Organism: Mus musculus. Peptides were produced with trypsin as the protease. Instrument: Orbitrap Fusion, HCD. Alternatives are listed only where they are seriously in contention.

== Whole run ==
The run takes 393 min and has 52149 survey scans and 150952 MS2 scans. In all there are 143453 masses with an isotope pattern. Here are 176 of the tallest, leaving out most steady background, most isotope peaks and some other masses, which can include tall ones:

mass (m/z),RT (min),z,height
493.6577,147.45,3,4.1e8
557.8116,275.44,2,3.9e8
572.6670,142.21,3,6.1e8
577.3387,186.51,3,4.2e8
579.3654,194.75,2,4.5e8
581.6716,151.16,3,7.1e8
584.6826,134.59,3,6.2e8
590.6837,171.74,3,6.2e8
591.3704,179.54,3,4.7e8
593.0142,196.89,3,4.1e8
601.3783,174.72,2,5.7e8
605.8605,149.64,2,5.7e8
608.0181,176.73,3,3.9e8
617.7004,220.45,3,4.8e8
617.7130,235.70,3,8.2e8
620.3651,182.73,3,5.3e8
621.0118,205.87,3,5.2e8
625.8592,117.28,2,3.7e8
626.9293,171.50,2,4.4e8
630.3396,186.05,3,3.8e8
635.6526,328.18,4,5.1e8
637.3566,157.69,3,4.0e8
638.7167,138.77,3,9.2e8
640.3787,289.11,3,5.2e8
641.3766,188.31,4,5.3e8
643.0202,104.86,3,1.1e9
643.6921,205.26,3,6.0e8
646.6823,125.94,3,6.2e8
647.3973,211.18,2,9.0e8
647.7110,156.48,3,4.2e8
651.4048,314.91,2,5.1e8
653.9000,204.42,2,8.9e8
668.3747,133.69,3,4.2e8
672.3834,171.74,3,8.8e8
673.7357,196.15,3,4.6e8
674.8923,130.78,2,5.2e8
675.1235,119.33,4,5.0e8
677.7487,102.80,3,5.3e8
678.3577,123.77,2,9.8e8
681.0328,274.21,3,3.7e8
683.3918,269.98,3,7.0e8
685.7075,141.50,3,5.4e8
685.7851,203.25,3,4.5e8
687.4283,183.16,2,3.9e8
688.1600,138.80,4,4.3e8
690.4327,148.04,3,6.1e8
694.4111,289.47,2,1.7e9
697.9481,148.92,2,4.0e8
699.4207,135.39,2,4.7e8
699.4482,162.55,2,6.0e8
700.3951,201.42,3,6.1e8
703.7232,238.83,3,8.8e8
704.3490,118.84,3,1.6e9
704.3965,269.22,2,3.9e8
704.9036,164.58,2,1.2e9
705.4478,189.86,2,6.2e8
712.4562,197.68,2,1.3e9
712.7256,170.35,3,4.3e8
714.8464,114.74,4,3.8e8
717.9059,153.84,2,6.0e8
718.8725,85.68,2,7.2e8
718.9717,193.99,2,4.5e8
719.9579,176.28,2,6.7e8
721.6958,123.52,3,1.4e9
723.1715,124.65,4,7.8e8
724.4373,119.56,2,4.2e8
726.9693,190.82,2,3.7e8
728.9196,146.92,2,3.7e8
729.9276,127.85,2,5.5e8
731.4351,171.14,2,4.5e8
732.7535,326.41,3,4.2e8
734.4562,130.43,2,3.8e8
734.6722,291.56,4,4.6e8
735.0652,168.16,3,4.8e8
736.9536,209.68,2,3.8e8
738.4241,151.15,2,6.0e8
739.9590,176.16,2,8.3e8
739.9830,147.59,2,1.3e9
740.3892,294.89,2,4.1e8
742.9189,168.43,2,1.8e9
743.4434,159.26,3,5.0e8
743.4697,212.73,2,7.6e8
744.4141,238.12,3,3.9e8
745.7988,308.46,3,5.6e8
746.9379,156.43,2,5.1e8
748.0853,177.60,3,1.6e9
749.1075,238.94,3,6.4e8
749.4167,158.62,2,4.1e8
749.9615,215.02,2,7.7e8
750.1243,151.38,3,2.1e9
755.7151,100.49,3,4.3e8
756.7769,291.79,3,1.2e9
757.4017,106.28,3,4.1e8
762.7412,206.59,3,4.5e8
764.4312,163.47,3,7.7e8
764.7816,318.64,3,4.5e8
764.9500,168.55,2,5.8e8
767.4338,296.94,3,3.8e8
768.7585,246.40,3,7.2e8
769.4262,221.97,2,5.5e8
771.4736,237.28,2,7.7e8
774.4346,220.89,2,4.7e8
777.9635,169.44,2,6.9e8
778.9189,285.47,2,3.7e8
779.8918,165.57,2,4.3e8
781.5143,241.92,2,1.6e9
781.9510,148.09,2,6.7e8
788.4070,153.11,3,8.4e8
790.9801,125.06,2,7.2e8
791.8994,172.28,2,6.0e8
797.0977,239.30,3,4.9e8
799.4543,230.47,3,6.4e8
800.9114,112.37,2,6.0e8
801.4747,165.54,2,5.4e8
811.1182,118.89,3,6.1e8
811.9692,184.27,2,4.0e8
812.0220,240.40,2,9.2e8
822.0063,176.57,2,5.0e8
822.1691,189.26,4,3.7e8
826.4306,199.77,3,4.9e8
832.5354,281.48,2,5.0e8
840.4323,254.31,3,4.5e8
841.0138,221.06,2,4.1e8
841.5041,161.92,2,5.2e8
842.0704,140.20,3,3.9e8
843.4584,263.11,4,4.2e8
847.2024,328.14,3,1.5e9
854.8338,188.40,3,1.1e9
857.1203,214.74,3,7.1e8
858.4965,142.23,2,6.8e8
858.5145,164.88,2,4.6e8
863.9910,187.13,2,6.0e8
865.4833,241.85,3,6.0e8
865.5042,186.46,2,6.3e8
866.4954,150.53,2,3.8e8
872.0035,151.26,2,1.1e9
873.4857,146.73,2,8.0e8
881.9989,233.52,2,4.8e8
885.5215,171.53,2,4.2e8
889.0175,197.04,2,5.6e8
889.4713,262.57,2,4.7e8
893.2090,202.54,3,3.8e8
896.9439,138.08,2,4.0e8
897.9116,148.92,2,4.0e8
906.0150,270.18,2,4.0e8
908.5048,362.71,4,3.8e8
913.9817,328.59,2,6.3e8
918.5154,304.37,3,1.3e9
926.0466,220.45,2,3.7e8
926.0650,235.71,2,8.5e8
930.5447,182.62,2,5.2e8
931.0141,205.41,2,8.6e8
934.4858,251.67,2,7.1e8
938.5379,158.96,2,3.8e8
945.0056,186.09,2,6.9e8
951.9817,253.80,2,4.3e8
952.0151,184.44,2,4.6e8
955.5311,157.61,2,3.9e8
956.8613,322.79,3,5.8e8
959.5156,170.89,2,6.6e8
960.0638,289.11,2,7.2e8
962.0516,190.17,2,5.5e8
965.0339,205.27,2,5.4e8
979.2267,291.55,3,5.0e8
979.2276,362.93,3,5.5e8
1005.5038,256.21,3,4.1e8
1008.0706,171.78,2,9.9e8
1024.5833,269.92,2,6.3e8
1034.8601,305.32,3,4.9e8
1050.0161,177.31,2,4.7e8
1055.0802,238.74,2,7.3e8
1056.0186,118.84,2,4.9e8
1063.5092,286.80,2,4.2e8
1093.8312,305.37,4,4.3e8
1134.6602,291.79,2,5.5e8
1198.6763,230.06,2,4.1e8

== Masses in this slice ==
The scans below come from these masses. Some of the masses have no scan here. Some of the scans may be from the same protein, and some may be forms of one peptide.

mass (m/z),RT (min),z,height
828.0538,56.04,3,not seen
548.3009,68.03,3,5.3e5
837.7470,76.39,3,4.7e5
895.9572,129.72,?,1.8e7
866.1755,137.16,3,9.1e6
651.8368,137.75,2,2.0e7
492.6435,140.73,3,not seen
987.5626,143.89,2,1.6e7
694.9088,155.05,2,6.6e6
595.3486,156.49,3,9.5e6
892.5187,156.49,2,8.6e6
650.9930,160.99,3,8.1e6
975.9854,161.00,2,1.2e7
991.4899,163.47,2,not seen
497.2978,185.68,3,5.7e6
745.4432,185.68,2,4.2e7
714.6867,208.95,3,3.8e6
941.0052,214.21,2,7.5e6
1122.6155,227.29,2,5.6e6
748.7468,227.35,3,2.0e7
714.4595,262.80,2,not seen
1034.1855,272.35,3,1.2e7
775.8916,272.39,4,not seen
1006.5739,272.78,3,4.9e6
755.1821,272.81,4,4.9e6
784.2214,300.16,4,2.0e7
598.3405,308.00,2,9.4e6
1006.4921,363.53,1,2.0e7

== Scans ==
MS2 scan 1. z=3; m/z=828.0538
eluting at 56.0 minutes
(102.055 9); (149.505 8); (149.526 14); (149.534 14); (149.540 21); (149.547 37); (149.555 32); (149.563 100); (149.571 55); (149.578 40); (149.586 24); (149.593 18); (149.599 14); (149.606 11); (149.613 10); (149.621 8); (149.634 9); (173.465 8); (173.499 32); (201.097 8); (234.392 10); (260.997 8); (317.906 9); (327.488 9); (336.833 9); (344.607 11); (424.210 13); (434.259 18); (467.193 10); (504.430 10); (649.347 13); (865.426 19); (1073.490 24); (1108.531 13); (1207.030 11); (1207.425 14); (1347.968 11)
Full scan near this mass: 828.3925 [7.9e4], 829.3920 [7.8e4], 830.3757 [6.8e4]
Candidates, best first:
1. [+304.2071]-EQSSEASETGVSENEENPVR, probability 0.60
From: Sister chromatid cohesion protein PDS5 homolog A (Pds5a, Q6A026), if the peptide is right
Fragment assignments: 1073.49 y_9, 865.43 b_5, 434.26 b_1, 649.35 b_3, 102.06 E immonium

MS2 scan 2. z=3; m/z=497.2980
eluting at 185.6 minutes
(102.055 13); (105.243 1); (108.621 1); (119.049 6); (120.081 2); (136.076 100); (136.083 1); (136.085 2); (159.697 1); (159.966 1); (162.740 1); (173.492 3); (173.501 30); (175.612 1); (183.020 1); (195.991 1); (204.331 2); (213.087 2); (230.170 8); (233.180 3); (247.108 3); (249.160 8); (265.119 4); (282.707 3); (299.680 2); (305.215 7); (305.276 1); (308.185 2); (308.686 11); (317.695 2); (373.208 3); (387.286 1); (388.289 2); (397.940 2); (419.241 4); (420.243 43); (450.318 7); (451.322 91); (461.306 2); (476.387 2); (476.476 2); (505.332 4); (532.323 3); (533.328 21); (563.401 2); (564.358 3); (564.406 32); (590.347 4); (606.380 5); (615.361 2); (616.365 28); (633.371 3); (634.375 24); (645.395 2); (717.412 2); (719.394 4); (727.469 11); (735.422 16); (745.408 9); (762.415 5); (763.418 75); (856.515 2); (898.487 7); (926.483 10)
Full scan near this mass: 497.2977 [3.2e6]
Candidates, best first:
1. [+304.2071]-DLTEYLK[+304.2071], probability 0.98
From: Sister chromatid cohesion protein PDS5 homolog A (Pds5a, Q6A026) (or a close relative)
Fragment assignments: 136.08 Y immonium, 451.32 y_1, 763.42 b_4, 420.24 b_1, 564.41 y_2, 616.37 b_3-H2O, 634.38 b_3, 533.33 b_2, 735.42 a_4, 102.06 E immonium, 727.47 y_3, 926.48 b_5, 745.41 b_4-H2O, 305.22 intact tag, 898.49 a_5, 606.38 a_3, 505.33 a_2, 282.71 y_2^2, 856.52 y_4

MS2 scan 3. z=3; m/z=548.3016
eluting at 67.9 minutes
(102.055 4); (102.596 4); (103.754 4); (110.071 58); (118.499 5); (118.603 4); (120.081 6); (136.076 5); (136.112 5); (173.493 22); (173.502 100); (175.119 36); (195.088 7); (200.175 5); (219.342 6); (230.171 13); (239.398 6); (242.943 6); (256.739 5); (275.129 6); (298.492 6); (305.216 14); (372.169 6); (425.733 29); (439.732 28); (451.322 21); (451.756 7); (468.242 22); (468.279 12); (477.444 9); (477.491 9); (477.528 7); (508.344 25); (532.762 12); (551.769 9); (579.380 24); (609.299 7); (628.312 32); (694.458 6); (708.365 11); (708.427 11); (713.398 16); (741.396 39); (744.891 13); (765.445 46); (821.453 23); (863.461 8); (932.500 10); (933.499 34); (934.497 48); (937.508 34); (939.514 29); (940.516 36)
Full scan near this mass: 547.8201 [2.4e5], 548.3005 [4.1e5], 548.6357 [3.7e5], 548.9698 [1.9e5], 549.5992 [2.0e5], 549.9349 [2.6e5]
Candidates, best first:
1. [+304.2071]-YC[+57.0215]LHGEAGK[+304.2071], probability 0.99
From: Sister chromatid cohesion protein PDS5 homolog A (Pds5a, Q6A026)
Fragment assignments: 110.07 H immonium, 765.45 y_5, 741.40 b_3, 628.31 b_2, 439.73 b_4^2, 508.34 y_2, 579.38 y_3, 468.24 b_5^2, 451.32 y_1, 713.40 a_3, 305.22 intact tag, 532.76 b_6^2, 468.28 b_1, 708.43 y_4, 451.76 y_6^2, 136.08 Y immonium, 102.06 E immonium

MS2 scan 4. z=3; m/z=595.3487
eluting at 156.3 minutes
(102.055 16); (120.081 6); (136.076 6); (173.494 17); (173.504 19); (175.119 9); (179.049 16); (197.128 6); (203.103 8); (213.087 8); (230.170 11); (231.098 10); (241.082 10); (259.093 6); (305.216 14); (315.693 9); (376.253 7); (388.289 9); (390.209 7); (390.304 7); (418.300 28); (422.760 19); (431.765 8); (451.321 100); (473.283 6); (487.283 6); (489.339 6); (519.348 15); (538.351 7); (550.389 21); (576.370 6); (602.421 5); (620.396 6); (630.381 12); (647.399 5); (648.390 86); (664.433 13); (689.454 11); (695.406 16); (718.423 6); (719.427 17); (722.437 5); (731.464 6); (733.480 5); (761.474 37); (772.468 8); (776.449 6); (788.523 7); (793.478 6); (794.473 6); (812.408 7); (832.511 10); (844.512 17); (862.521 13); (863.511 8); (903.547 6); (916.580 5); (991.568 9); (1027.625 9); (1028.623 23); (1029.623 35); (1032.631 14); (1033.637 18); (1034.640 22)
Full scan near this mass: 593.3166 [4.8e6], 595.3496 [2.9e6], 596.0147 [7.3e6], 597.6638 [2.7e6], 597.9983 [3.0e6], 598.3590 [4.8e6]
Candidates, best first:
1. [+304.2071]-ITELTEENVK[+304.2071], probability 0.99
From: DNA-directed RNA polymerase II subunit RPB3 (Polr2c, P97760)
Fragment assignments: 451.32 y_1, 648.39 b_3, 761.47 b_4, 418.30 b_1, 550.39 y_2, 844.51 b_5-H2O, 102.06 E immonium, 519.35 b_2, 305.22 intact tag, 862.52 b_5, 664.43 y_3, 630.38 b_3-H2O, 241.08 int. EE-H2O, 231.10 int. TE, 991.57 b_6, 213.09 int. TE-H2O, 203.10 int. TE-CO, 390.30 a_1, 776.45 y_4-NH3, 620.40 a_3, 793.48 y_4, 259.09 int. EE, 733.48 a_4

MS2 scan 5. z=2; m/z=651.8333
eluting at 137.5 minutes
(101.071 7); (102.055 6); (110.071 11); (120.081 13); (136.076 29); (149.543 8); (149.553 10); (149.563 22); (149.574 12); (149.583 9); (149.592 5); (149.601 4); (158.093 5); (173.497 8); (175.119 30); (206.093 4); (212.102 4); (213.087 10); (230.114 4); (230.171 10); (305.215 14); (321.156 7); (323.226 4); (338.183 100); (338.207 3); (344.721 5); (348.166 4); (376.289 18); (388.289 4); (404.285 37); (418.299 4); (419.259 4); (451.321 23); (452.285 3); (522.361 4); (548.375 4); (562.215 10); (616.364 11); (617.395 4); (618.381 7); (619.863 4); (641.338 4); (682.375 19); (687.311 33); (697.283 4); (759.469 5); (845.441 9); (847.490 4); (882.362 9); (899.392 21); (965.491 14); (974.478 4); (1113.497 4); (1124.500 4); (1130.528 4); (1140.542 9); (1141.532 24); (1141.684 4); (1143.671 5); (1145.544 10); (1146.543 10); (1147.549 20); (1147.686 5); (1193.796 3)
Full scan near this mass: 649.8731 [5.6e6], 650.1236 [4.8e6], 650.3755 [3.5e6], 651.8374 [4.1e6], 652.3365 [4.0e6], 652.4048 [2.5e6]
Candidates, best first:
1. [+304.2071]-VPDFSDYR, probability 0.35
From: Cytochrome b-c1 complex subunit Rieske, mitochondrial (Uqcrfs1, Q9CR68), if the peptide is right
Fragment assignments: 338.18 y_2, 404.29 b_1, 687.31 y_5, 175.12 y_1, 136.08 Y immonium, 899.39 y_7, 376.29 a_1, 965.49 b_6, 305.22 intact tag, 120.08 F immonium, 616.36 b_3, 213.09 int. PD, 562.22 int. PDFSD, 882.36 y_7-NH3, 321.16 y_2-NH3, 158.09 y_1-NH3

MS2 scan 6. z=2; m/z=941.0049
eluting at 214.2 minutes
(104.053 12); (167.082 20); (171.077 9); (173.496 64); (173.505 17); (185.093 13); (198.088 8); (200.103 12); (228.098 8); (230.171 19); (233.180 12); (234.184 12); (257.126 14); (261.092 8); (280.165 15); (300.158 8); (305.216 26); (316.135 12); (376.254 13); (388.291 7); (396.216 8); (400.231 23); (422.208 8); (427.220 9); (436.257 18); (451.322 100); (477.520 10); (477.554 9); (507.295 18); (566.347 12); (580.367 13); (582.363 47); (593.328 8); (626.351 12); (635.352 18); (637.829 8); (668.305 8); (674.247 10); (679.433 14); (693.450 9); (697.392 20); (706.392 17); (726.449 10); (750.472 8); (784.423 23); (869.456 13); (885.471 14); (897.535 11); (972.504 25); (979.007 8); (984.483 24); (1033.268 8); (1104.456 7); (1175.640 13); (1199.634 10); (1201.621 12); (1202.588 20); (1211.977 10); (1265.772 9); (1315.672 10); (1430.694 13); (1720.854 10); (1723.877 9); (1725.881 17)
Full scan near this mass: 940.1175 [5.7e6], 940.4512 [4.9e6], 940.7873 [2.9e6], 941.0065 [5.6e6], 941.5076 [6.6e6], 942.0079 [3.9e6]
Candidates, best first:
1. [+304.2071]-MAQAYDFALDK[+304.2071], probability 0.99
From: Cleavage stimulation factor subunit 3 (Cstf3, Q99LI7)
Fragment assignments: 451.32 y_1, 305.22 intact tag, 984.48 b_6, 1202.59 b_8, 635.35 b_3, 436.26 b_1, 507.30 b_2, 706.39 b_4, 679.43 y_3, 1175.64 y_7, 1430.69 b_10, 869.46 b_5, 566.35 y_2, 104.05 M immonium, 897.54 y_5, 1315.67 b_9, 750.47 y_4, 300.16 int. ALD

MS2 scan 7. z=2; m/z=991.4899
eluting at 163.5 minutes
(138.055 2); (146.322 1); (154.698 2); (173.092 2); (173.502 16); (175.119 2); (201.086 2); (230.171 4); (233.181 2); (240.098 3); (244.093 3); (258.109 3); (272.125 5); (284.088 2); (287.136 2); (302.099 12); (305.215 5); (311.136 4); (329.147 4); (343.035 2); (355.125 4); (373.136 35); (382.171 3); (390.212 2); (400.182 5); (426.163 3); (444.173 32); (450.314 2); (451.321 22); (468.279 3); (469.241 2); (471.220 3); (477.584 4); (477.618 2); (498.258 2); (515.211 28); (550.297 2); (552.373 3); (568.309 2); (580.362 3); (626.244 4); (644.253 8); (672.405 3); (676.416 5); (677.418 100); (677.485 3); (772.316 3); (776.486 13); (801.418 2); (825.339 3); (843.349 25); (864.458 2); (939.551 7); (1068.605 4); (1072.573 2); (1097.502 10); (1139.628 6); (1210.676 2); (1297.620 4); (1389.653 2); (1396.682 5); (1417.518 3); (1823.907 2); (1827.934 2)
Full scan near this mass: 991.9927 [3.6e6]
Candidates, best first:
1. [+42.0106]-SGDAAAEQAAEYVPEK[+304.2071], probability 0.99
From: Cleavage stimulation factor subunit 3 (Cstf3, Q99LI7)
Fragment assignments: 677.42 y_3, 373.14 b_4, 444.17 b_5, 515.21 b_6, 843.35 b_9, 451.32 y_1, 776.49 y_4, 302.10 b_3, 644.25 b_7, 939.55 y_5, 1139.63 y_7, 305.22 intact tag, 400.18 int. AAEQ, 272.13 int. AAE, 355.13 b_4-H2O, 329.15 int. AEQ, 311.14 int. AEQ-H2O, 626.24 b_7-H2O, 426.16 b_5-H2O, 240.10 int. EQ-H2O, 580.36 y_2, 244.09 int. GDA, 825.34 b_9-H2O, 772.32 b_8, 258.11 int. EQ, 1210.68 y_8, 284.09 b_3-H2O, 201.09 int. AE, 173.09 int. AE-CO

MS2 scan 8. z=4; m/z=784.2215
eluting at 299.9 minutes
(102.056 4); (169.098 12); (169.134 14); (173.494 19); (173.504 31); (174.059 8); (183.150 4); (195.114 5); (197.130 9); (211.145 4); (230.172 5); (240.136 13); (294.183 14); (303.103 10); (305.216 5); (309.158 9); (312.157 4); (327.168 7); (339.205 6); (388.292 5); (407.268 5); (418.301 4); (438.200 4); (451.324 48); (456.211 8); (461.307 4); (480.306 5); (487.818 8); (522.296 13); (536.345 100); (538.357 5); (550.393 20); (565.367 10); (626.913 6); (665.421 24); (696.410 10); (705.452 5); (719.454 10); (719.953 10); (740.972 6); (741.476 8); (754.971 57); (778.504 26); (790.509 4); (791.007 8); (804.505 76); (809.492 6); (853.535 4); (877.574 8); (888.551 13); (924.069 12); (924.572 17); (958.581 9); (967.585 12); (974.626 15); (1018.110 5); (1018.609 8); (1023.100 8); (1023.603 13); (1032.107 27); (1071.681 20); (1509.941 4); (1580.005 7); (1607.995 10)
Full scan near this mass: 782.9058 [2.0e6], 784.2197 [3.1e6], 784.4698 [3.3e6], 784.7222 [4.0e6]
Candidates, best first:
1. [+304.2071]-GVAGALRPLLQGAVPAASEPPVLDVK[+304.2071], probability 0.99
From: Cytochrome b-c1 complex subunit Rieske, mitochondrial (Uqcrfs1, Q9CR68)
Fragment assignments: 536.35 y_7^2, 804.51 b_14^2, 754.97 b_13^2, 451.32 y_1, 1032.11 b_19^2, 778.50 y_4, 665.42 y_3, 1071.68 y_7, 550.39 y_2, 924.57 b_17^2 isotope, 974.63 y_6, 294.18 int. PPV, 169.13 int. VP-CO, 888.55 b_16^2, 522.30 int. PPVLD, 240.14 int. PAA, 1023.60 b_19-NH3^2, 967.59 b_18^2, 924.07 b_17^2, 169.10 int. PA, 719.95 b_12^2 isotope, 1608.00 b_14, 719.45 b_12^2, 958.58 b_18-H2O^2, 197.13 int. VP, 487.82 y_6^2, 1023.10 b_19-H2O^2, 456.21 int. PAASE, 877.57 y_5, 1580.01 a_14, 327.17 int. PAAS, 339.21 int. AVPA, 626.91 b_10^2, 195.11 int. PP, 407.27 int. PPVL, 305.22 intact tag, 461.31 b_2, 211.15 int. PL, 183.15 int. PL-CO, 102.06 E immonium

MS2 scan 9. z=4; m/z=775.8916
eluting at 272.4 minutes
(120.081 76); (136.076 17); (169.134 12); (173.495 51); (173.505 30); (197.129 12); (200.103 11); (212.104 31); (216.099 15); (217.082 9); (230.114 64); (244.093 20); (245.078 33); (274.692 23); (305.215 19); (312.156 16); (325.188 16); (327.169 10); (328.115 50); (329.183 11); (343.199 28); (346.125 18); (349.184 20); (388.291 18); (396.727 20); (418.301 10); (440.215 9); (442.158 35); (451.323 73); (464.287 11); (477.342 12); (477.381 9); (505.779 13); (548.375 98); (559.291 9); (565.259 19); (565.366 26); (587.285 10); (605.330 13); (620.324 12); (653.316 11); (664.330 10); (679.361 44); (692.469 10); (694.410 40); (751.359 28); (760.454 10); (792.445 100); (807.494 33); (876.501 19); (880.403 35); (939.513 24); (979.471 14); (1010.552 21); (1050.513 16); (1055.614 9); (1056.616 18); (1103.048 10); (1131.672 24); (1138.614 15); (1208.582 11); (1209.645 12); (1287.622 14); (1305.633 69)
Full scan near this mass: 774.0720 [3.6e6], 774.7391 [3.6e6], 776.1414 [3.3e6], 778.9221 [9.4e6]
Candidates, best first:
1. [+304.2071]-TSGELFAQAPVDQFPGTAVESVTDSSR, probability 0.99
From: Adaptin ear-binding coat-associated protein 2 (Necap2, Q9D1J1)
Fragment assignments: 792.45 b_5, 120.08 F immonium, 1305.63 y_13, 230.11 int. GTA, 679.36 b_4, 880.40 y_8, 212.10 int. GTA-H2O, 751.36 y_7, 939.51 b_6, 1010.55 b_7, 349.18 y_3, 565.26 y_5, 305.22 intact tag, 1050.51 y_10, 312.16 int. PVD, 1138.61 b_8, 1287.62 y_13-H2O, 979.47 y_9, 1209.65 b_9, 329.18 int. GTAV, 653.32 y_13^2, 1208.58 y_12, 587.29 int. PVDQF, 327.17 int. PGTA, 664.33 y_6, 440.22 int. PVDQ

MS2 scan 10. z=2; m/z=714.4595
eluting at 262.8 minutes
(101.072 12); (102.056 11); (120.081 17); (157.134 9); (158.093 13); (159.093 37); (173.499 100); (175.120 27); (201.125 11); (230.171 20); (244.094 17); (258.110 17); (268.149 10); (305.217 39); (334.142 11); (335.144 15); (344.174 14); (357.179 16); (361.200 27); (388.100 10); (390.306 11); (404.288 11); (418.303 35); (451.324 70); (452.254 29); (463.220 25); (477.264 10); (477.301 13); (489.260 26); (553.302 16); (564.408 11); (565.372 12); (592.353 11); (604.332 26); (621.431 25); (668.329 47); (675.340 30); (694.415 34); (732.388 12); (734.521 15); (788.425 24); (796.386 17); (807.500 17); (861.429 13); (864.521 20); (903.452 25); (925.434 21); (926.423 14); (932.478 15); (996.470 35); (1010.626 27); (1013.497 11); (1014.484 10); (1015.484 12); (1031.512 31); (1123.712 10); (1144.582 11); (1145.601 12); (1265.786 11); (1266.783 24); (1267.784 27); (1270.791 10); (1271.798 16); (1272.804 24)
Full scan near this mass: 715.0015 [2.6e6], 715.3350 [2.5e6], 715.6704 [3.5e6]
Candidates, best first:
1. [+304.2071]-IFELGLK[+304.2071], probability 0.99
From: Cleavage stimulation factor subunit 3 (Cstf3, Q99LI7)
Fragment assignments: 451.32 y_1, 305.22 intact tag, 418.30 b_1, 694.42 b_3, 1010.63 y_6, 621.43 y_3, 864.52 b_5, 120.08 F immonium, 807.50 b_4, 734.52 y_4, 565.37 b_2, 390.31 a_1, 102.06 E immonium, 564.41 y_2

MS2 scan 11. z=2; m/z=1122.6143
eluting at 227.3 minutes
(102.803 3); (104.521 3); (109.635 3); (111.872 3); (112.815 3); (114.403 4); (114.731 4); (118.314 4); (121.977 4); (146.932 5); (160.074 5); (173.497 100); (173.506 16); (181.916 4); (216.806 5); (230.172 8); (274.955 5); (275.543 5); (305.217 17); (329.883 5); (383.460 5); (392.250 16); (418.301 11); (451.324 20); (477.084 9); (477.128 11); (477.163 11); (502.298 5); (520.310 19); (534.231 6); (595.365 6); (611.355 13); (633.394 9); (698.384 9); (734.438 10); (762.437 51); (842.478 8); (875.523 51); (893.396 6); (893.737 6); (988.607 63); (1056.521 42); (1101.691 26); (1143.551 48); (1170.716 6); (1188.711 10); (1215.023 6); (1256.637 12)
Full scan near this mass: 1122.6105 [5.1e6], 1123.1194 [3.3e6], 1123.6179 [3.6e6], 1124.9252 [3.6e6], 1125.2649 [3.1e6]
Candidates, best first:
1. [+304.2071]-SQLELLISPTC[+57.0215]SC[+57.0215]K[+304.2071], probability 0.99
From: Sister chromatid cohesion protein PDS5 homolog A (Pds5a, Q6A026)
Fragment assignments: 988.61 b_6, 762.44 b_4, 875.52 b_5, 1143.55 y_7, 1056.52 y_6, 1101.69 b_7, 451.32 y_1, 520.31 b_2, 305.22 intact tag, 392.25 b_1, 611.36 y_2, 1256.64 y_8, 734.44 a_4, 698.38 y_3, 633.39 b_3, 1170.72 b_8-H2O, 502.30 b_2-H2O

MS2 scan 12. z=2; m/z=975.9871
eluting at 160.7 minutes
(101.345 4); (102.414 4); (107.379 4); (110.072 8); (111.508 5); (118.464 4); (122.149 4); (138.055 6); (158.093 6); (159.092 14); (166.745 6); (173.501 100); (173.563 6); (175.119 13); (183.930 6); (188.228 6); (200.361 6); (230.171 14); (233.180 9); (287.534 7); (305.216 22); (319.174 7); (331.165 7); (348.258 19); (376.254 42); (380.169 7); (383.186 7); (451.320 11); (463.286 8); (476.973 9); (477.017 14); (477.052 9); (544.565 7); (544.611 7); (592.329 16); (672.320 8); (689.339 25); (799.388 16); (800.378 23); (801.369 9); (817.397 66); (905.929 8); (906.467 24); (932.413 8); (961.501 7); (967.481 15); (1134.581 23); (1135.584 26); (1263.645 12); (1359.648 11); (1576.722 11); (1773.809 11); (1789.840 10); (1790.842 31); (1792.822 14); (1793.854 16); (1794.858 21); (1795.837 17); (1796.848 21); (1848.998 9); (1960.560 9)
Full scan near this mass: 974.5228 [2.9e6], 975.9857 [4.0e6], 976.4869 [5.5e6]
Candidates, best first:
1. [+304.2071]-ASEWQLDQPSWSGR, probability 0.99
From: Adaptin ear-binding coat-associated protein 2 (Necap2, Q9D1J1)
Fragment assignments: 817.40 y_7, 376.25 b_1, 1135.58 b_7 isotope, 689.34 y_6, 906.47 b_5, 800.38 y_7-NH3, 1134.58 b_7, 305.22 intact tag, 348.26 a_1, 799.39 y_7-H2O, 592.33 b_3, 967.48 parent-NH3^2, 159.09 W immonium, 175.12 y_1, 1359.65 y_11, 463.29 b_2, 319.17 y_3, 158.09 y_1-NH3

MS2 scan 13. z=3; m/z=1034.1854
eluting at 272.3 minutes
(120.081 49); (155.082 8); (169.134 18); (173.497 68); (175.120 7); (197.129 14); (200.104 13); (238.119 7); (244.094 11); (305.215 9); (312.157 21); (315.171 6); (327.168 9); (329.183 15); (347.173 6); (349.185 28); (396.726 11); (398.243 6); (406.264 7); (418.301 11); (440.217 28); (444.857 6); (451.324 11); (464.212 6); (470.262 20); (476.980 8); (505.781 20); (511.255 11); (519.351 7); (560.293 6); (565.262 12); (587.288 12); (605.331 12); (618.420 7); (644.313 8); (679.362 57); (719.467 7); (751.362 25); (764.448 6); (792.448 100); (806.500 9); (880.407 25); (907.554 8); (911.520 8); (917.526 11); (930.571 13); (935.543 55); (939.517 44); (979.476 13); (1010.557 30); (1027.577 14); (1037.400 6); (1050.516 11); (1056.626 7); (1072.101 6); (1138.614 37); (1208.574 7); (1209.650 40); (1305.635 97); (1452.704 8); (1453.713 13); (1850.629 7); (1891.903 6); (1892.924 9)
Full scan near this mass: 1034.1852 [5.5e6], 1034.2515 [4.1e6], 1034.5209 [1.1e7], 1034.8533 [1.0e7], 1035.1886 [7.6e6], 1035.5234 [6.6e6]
The same neutral mass as scan 9, at another charge and at about the same time. The peaks in common include scan 9's y_3, y_5, y_7, y_8, y_9, y_10, y_12 and y_13.
Candidates, best first:
1. [+304.2071]-TSGELFAQAPVDQFPGTAVESVTDSSR, probability 0.99
From: Adaptin ear-binding coat-associated protein 2 (Necap2, Q9D1J1)
Fragment assignments: 792.45 b_5, 1305.64 y_13, 679.36 b_4, 120.08 F immonium, 939.52 b_6, 1209.65 b_9, 1138.61 b_8, 1010.56 b_7, 440.22 int. PVDQ, 349.19 y_3, 751.36 y_7, 880.41 y_8, 312.16 int. PVD, 169.13 int. PV-CO, 329.18 int. GTAV, 197.13 int. PV, 1453.71 y_14 isotope, 979.48 y_9, 200.10 int. AQ, 587.29 int. PVDQF, 565.26 y_5, 1050.52 y_10, 244.09 int. DQ, 305.22 intact tag, 327.17 int. PGTA, 1452.70 y_14, 644.31 y_13-H2O^2, 155.08 int. PG, 911.52 a_6, 175.12 y_1, 406.26 b_1, 1208.57 y_12, 1891.90 y_18, 764.45 a_5, 464.21 y_4, 347.17 int. FAQ

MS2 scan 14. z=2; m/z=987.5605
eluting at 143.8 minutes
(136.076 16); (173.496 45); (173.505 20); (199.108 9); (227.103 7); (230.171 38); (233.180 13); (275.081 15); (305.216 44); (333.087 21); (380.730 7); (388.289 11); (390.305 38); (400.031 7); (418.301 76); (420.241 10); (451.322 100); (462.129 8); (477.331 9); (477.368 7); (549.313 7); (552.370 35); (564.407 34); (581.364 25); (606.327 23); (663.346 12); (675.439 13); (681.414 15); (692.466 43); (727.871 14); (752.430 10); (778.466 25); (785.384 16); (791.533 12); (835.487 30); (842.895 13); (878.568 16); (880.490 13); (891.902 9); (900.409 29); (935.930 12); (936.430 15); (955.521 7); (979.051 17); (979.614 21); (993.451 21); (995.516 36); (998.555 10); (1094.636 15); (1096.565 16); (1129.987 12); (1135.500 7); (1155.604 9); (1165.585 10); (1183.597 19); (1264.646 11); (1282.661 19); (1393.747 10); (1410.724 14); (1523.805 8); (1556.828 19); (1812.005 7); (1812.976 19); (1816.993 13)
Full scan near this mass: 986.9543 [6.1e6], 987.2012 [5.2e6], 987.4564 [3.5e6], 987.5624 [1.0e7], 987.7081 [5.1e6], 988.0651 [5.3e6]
Candidates, best first: no reliable match

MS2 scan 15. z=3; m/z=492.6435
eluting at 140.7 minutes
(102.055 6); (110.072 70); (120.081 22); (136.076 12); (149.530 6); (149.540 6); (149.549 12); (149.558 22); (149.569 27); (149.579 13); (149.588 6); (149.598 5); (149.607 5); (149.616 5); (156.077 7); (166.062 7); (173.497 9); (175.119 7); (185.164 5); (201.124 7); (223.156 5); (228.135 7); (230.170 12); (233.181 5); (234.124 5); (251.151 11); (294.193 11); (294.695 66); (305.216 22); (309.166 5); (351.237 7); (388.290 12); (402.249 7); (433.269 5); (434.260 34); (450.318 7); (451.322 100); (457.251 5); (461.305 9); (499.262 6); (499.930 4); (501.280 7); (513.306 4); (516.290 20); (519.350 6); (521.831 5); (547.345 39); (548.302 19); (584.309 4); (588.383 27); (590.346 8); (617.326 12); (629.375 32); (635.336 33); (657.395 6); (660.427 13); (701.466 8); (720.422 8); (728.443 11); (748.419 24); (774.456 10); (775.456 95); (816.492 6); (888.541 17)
Candidates, best first:
1. [+304.2071]-ELLDLHK[+304.2071], probability 0.99
From: Sister chromatid cohesion protein PDS5 homolog A (Pds5a, Q6A026)
Fragment assignments: 451.32 y_1, 775.46 b_4, 110.07 H immonium, 294.70 y_2^2, 547.35 b_2, 434.26 b_1, 588.38 y_2, 305.22 intact tag, 888.54 b_5, 660.43 b_3, 251.15 int. LH, 701.47 y_3, 351.24 y_3^2, 519.35 a_2, 102.06 E immonium, 816.49 y_4, 223.16 int. LH-CO, 521.83 y_6^2, 513.31 b_6^2

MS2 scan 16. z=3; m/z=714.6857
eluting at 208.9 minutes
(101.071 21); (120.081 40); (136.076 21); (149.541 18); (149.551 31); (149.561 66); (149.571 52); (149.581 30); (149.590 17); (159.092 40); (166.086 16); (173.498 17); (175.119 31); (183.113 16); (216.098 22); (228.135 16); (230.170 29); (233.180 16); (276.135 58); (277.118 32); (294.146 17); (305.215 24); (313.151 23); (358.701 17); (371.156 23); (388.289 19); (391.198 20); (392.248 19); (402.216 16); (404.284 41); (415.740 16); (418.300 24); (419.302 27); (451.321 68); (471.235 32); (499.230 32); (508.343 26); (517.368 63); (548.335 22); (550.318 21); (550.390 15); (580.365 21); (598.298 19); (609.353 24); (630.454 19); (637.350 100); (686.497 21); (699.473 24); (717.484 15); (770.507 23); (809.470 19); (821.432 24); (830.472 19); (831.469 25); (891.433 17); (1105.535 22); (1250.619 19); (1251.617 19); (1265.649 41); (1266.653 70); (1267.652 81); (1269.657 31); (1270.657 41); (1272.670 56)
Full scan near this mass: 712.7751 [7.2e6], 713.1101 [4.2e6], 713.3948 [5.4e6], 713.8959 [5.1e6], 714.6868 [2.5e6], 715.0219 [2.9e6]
Candidates, best first:
1. [+304.2071]-STGSPSSQSQPGTGWVQF, probability 0.90
From: Adaptin ear-binding coat-associated protein 2 (Necap2, Q9D1J1)
Fragment assignments: 637.35 b_4, 276.14 y_2-H2O, 120.08 F immonium, 159.09 W immonium, 277.12 y_2-NH3, 305.22 intact tag, 821.43 b_6, 609.35 a_4, 101.07 Q immonium, 550.32 b_3, 1251.62 b_10, 392.25 b_1, 891.43 y_8, 294.15 y_2, 166.09 y_1

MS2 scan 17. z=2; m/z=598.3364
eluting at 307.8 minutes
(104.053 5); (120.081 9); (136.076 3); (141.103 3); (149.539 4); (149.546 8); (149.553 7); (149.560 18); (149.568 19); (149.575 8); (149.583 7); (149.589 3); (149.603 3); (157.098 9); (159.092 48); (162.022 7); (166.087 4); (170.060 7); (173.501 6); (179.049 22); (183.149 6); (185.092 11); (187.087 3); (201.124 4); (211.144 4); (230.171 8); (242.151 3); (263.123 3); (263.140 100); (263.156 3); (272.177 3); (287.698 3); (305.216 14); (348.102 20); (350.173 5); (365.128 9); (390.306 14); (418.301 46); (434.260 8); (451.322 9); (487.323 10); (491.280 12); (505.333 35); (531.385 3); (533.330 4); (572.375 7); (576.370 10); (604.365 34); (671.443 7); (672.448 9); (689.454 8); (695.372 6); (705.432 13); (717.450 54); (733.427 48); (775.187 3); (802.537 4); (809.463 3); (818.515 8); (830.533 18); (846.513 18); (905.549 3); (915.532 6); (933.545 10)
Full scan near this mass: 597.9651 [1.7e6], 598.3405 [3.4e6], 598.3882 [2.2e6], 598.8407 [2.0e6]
Candidates, best first:
1. [+304.2071]-ISPMLSPF, probability 0.99
From: BRISC and BRCA1-A complex member 2 (Babam2, Q8K3W0)
Fragment assignments: 263.14 y_2, 733.43 b_4, 418.30 b_1, 505.33 b_2, 846.51 b_5, 390.31 a_1, 305.22 intact tag, 705.43 a_4, 487.32 b_2-H2O, 933.55 b_6, 120.08 F immonium, 818.52 a_5, 915.53 b_6-H2O, 350.17 y_3, 104.05 M immonium, 166.09 y_1, 905.55 a_6

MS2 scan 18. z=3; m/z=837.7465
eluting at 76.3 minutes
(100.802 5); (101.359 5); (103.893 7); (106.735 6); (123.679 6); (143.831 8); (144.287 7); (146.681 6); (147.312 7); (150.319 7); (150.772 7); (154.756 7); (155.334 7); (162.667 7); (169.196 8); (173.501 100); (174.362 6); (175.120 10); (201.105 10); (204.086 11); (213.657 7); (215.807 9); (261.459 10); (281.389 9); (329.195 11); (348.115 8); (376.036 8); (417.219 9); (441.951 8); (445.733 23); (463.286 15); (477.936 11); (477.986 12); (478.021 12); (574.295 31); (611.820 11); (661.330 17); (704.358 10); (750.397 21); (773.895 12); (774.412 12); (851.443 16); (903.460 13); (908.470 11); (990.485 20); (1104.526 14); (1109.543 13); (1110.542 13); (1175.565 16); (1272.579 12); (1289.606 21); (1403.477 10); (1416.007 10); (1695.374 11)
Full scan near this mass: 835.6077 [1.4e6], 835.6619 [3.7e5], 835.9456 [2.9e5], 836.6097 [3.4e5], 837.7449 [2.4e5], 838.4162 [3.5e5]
Candidates, best first:
1. [+304.2071]-SAGTETGSNINANSELSPSAGSR, probability 0.99
From: Sister chromatid cohesion protein PDS5 homolog A (Pds5a, Q6A026)
Fragment assignments: 574.30 y_6, 1289.61 y_13, 750.40 b_5, 990.49 y_10, 661.33 y_7, 1175.57 y_12, 851.44 b_6, 463.29 b_2, 1104.53 y_11, 903.46 y_9, 1110.54 b_9 isotope, 1109.54 b_9, 774.41 y_8, 1272.58 y_13-NH3, 908.47 b_7, 175.12 y_1

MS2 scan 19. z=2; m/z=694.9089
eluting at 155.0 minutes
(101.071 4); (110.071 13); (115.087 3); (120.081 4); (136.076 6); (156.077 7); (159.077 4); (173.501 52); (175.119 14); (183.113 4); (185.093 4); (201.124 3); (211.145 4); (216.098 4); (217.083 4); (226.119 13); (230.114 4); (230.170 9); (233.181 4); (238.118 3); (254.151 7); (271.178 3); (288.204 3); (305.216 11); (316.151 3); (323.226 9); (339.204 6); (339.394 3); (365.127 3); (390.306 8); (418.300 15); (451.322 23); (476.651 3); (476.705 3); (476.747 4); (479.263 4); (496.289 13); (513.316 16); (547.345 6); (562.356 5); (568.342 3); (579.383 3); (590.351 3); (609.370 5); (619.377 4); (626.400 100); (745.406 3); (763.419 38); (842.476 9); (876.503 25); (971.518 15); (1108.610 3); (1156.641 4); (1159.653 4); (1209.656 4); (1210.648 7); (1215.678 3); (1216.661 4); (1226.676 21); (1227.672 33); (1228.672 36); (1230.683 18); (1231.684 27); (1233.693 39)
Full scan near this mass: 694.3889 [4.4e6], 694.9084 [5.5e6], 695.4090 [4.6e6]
Candidates, best first:
1. [+304.2071]-IETDLPQIR, probability 0.99
From: Sister chromatid cohesion protein PDS5 homolog A (Pds5a, Q6A026)
Fragment assignments: 626.40 y_5, 763.42 b_4, 876.50 b_5, 513.32 y_4, 971.52 y_8, 418.30 b_1, 175.12 y_1, 496.29 y_4-NH3, 305.22 intact tag, 842.48 y_7, 390.31 a_1, 547.35 b_2, 339.20 int. LPQ, 609.37 y_5-NH3, 101.07 Q immonium, 288.20 y_2, 271.18 y_2-NH3, 745.41 b_4-H2O

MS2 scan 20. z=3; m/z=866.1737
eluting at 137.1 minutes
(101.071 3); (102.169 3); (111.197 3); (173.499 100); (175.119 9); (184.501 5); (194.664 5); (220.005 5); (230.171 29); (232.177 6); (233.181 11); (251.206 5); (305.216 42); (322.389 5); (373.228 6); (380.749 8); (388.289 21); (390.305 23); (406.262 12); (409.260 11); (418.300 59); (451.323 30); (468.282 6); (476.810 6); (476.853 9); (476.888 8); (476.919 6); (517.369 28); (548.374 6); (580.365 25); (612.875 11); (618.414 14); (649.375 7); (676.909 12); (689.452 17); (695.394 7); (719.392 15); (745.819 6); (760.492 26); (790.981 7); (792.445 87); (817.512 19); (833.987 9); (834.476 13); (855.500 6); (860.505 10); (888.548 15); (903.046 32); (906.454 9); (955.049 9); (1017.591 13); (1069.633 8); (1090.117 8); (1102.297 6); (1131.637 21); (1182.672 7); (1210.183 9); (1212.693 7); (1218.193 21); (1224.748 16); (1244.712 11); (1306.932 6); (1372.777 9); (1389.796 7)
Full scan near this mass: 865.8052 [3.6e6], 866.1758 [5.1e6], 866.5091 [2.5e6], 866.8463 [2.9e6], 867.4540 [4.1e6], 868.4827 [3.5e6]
Candidates, best first:
1. [+304.2071]-IVTAAGAENIQK[+304.2071]PDEK[+304.2071], probability 0.99
From: Sister chromatid cohesion protein PDS5 homolog A (Pds5a, Q6A026)
Fragment assignments: 792.45 y_4, 418.30 b_1, 305.22 intact tag, 903.05 b_12^2, 451.32 y_1, 517.37 b_2, 760.49 b_5, 580.37 y_2, 390.31 a_1, 1131.64 b_9, 817.51 b_6, 689.45 b_4, 1224.75 y_5, 888.55 b_7, 618.41 b_3, 1017.59 b_8, 676.91 y_6^2, 1244.71 b_10, 612.88 y_5^2, 860.51 parent-NH3^3, 1372.78 b_11, 1090.12 y_15^2, 695.39 y_3, 101.07 Q immonium

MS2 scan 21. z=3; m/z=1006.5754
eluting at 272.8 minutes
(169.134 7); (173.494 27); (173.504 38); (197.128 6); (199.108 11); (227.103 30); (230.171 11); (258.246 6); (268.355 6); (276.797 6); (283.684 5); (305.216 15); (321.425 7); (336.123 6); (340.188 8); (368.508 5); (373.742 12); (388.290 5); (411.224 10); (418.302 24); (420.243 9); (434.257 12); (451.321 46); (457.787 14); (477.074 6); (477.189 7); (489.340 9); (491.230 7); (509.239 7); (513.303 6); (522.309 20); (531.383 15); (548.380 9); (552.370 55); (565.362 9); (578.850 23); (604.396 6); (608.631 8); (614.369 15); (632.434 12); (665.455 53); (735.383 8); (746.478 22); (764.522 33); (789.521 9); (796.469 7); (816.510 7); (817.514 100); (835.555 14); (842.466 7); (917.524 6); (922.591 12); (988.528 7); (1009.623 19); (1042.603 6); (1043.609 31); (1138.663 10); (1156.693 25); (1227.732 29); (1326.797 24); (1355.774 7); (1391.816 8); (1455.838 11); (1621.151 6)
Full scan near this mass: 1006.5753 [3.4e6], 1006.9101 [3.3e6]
Candidates, best first:
1. [+304.2071]-IITGGAPELAVEGNGPVESSAVLTK[+304.2071], probability 0.99
From: Cleavage stimulation factor subunit 3 (Cstf3, Q99LI7)
Fragment assignments: 817.51 b_6, 552.37 y_2, 665.46 y_3, 451.32 y_1, 764.52 y_4, 1043.61 b_8, 227.10 int. PE, 1227.73 b_10, 1156.69 b_9, 418.30 b_1, 1326.80 b_11, 746.48 b_5, 1009.62 y_7, 305.22 intact tag, 531.38 b_2, 835.56 y_5, 922.59 y_6, 632.43 b_3, 1455.84 b_12, 199.11 int. PE-CO, 1138.66 y_8, 411.22 int. APEL, 789.52 a_6, 340.19 int. PEL, 1391.82 y_11, 169.13 int. PV-CO, 197.13 int. PV

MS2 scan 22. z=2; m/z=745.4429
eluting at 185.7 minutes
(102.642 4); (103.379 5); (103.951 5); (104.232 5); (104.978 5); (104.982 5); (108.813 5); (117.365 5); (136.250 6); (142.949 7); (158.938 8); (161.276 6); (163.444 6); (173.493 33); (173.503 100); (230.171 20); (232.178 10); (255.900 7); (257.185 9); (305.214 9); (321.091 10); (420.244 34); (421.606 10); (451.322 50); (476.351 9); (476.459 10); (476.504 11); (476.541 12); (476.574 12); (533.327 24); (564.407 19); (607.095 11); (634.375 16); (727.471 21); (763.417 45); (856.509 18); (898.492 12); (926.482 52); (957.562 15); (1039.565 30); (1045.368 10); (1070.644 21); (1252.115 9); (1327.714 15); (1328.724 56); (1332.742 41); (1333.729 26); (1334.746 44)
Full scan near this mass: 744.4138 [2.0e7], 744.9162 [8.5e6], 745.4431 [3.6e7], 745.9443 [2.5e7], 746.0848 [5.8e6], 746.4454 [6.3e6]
The same neutral mass as scan 2, in a different charge state and at about the same time. The peaks in common include scan 2's b_2, b_3, b_4, b_5, y_1, y_2, y_3 and y_4.
Candidates, best first:
1. [+304.2071]-DLTEYLK[+304.2071], probability 0.99
From: Sister chromatid cohesion protein PDS5 homolog A (Pds5a, Q6A026) (or a close relative)
Fragment assignments: 926.48 b_5, 451.32 y_1, 763.42 b_4, 420.24 b_1, 1039.57 b_6, 533.33 b_2, 1070.64 y_6, 727.47 y_3, 564.41 y_2, 856.51 y_4, 634.38 b_3, 957.56 y_5, 898.49 a_5, 305.21 intact tag

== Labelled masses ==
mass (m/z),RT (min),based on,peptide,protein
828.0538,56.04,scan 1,[+304.2071]-EQSSEASETGVSENEENPVR (uncertain),"Pds5a, if the peptide is right"
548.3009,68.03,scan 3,[+304.2071]-YC[+57.0215]LHGEAGK[+304.2071],Pds5a
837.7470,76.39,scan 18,[+304.2071]-SAGTETGSNINANSELSPSAGSR,Pds5a
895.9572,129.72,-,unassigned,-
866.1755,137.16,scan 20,[+304.2071]-IVTAAGAENIQK[+304.2071]PDEK[+304.2071],Pds5a
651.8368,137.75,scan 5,[+304.2071]-VPDFSDYR (only a guess),"Uqcrfs1, if the peptide is right"
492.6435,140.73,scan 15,[+304.2071]-ELLDLHK[+304.2071],Pds5a
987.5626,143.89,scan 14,unassigned,-
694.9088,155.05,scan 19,[+304.2071]-IETDLPQIR,Pds5a
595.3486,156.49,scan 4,[+304.2071]-ITELTEENVK[+304.2071],Polr2c
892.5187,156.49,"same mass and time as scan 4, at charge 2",[+304.2071]-ITELTEENVK[+304.2071],Polr2c
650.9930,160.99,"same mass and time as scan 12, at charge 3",[+304.2071]-ASEWQLDQPSWSGR,Necap2
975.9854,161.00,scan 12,[+304.2071]-ASEWQLDQPSWSGR,Necap2
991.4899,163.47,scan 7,[+42.0106]-SGDAAAEQAAEYVPEK[+304.2071],Cstf3
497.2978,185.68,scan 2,[+304.2071]-DLTEYLK[+304.2071],Pds5a (or a close relative)
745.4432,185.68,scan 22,[+304.2071]-DLTEYLK[+304.2071],Pds5a (or a close relative)
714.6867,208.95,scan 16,[+304.2071]-STGSPSSQSQPGTGWVQF,Necap2
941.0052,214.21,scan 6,[+304.2071]-MAQAYDFALDK[+304.2071],Cstf3
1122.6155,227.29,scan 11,[+304.2071]-SQLELLISPTC[+57.0215]SC[+57.0215]K[+304.2071],Pds5a
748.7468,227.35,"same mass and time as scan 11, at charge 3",[+304.2071]-SQLELLISPTC[+57.0215]SC[+57.0215]K[+304.2071],Pds5a
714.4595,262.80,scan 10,[+304.2071]-IFELGLK[+304.2071],Cstf3
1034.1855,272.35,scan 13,[+304.2071]-TSGELFAQAPVDQFPGTAVESVTDSSR,Necap2
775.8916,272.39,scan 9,[+304.2071]-TSGELFAQAPVDQFPGTAVESVTDSSR,Necap2
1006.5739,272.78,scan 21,[+304.2071]-IITGGAPELAVEGNGPVESSAVLTK[+304.2071],Cstf3
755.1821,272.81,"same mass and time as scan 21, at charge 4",[+304.2071]-IITGGAPELAVEGNGPVESSAVLTK[+304.2071],Cstf3
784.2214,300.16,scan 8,[+304.2071]-GVAGALRPLLQGAVPAASEPPVLDVK[+304.2071],Uqcrfs1
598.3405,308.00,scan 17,[+304.2071]-ISPMLSPF,Babam2
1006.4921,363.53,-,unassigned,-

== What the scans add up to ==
- Scans 2, 3, 11, 15, 18, 19, 20 and 22: 7 peptides of Sister chromatid cohesion protein PDS5 homolog A (Pds5a, Q6A026). These scans cover residues 359-365, 428-436, 517-523, 570-583, 708-716, 1158-1180 and 1239-1254 of its 1332 residues. 1 of the peptides could also come from a close relative. Scan 1 may belong here too.
- Scans 6, 7, 10 and 21: 4 peptides of Cleavage stimulation factor subunit 3 (Cstf3, Q99LI7). These scans cover residues 2-17, 122-132, 432-438 and 658-682 of its 717 residues.
- Scans 9, 12, 13 and 16: 3 peptides of Adaptin ear-binding coat-associated protein 2 (Necap2, Q9D1J1). These scans cover residues 32-45, 63-89 and 249-266 of its 266 residues.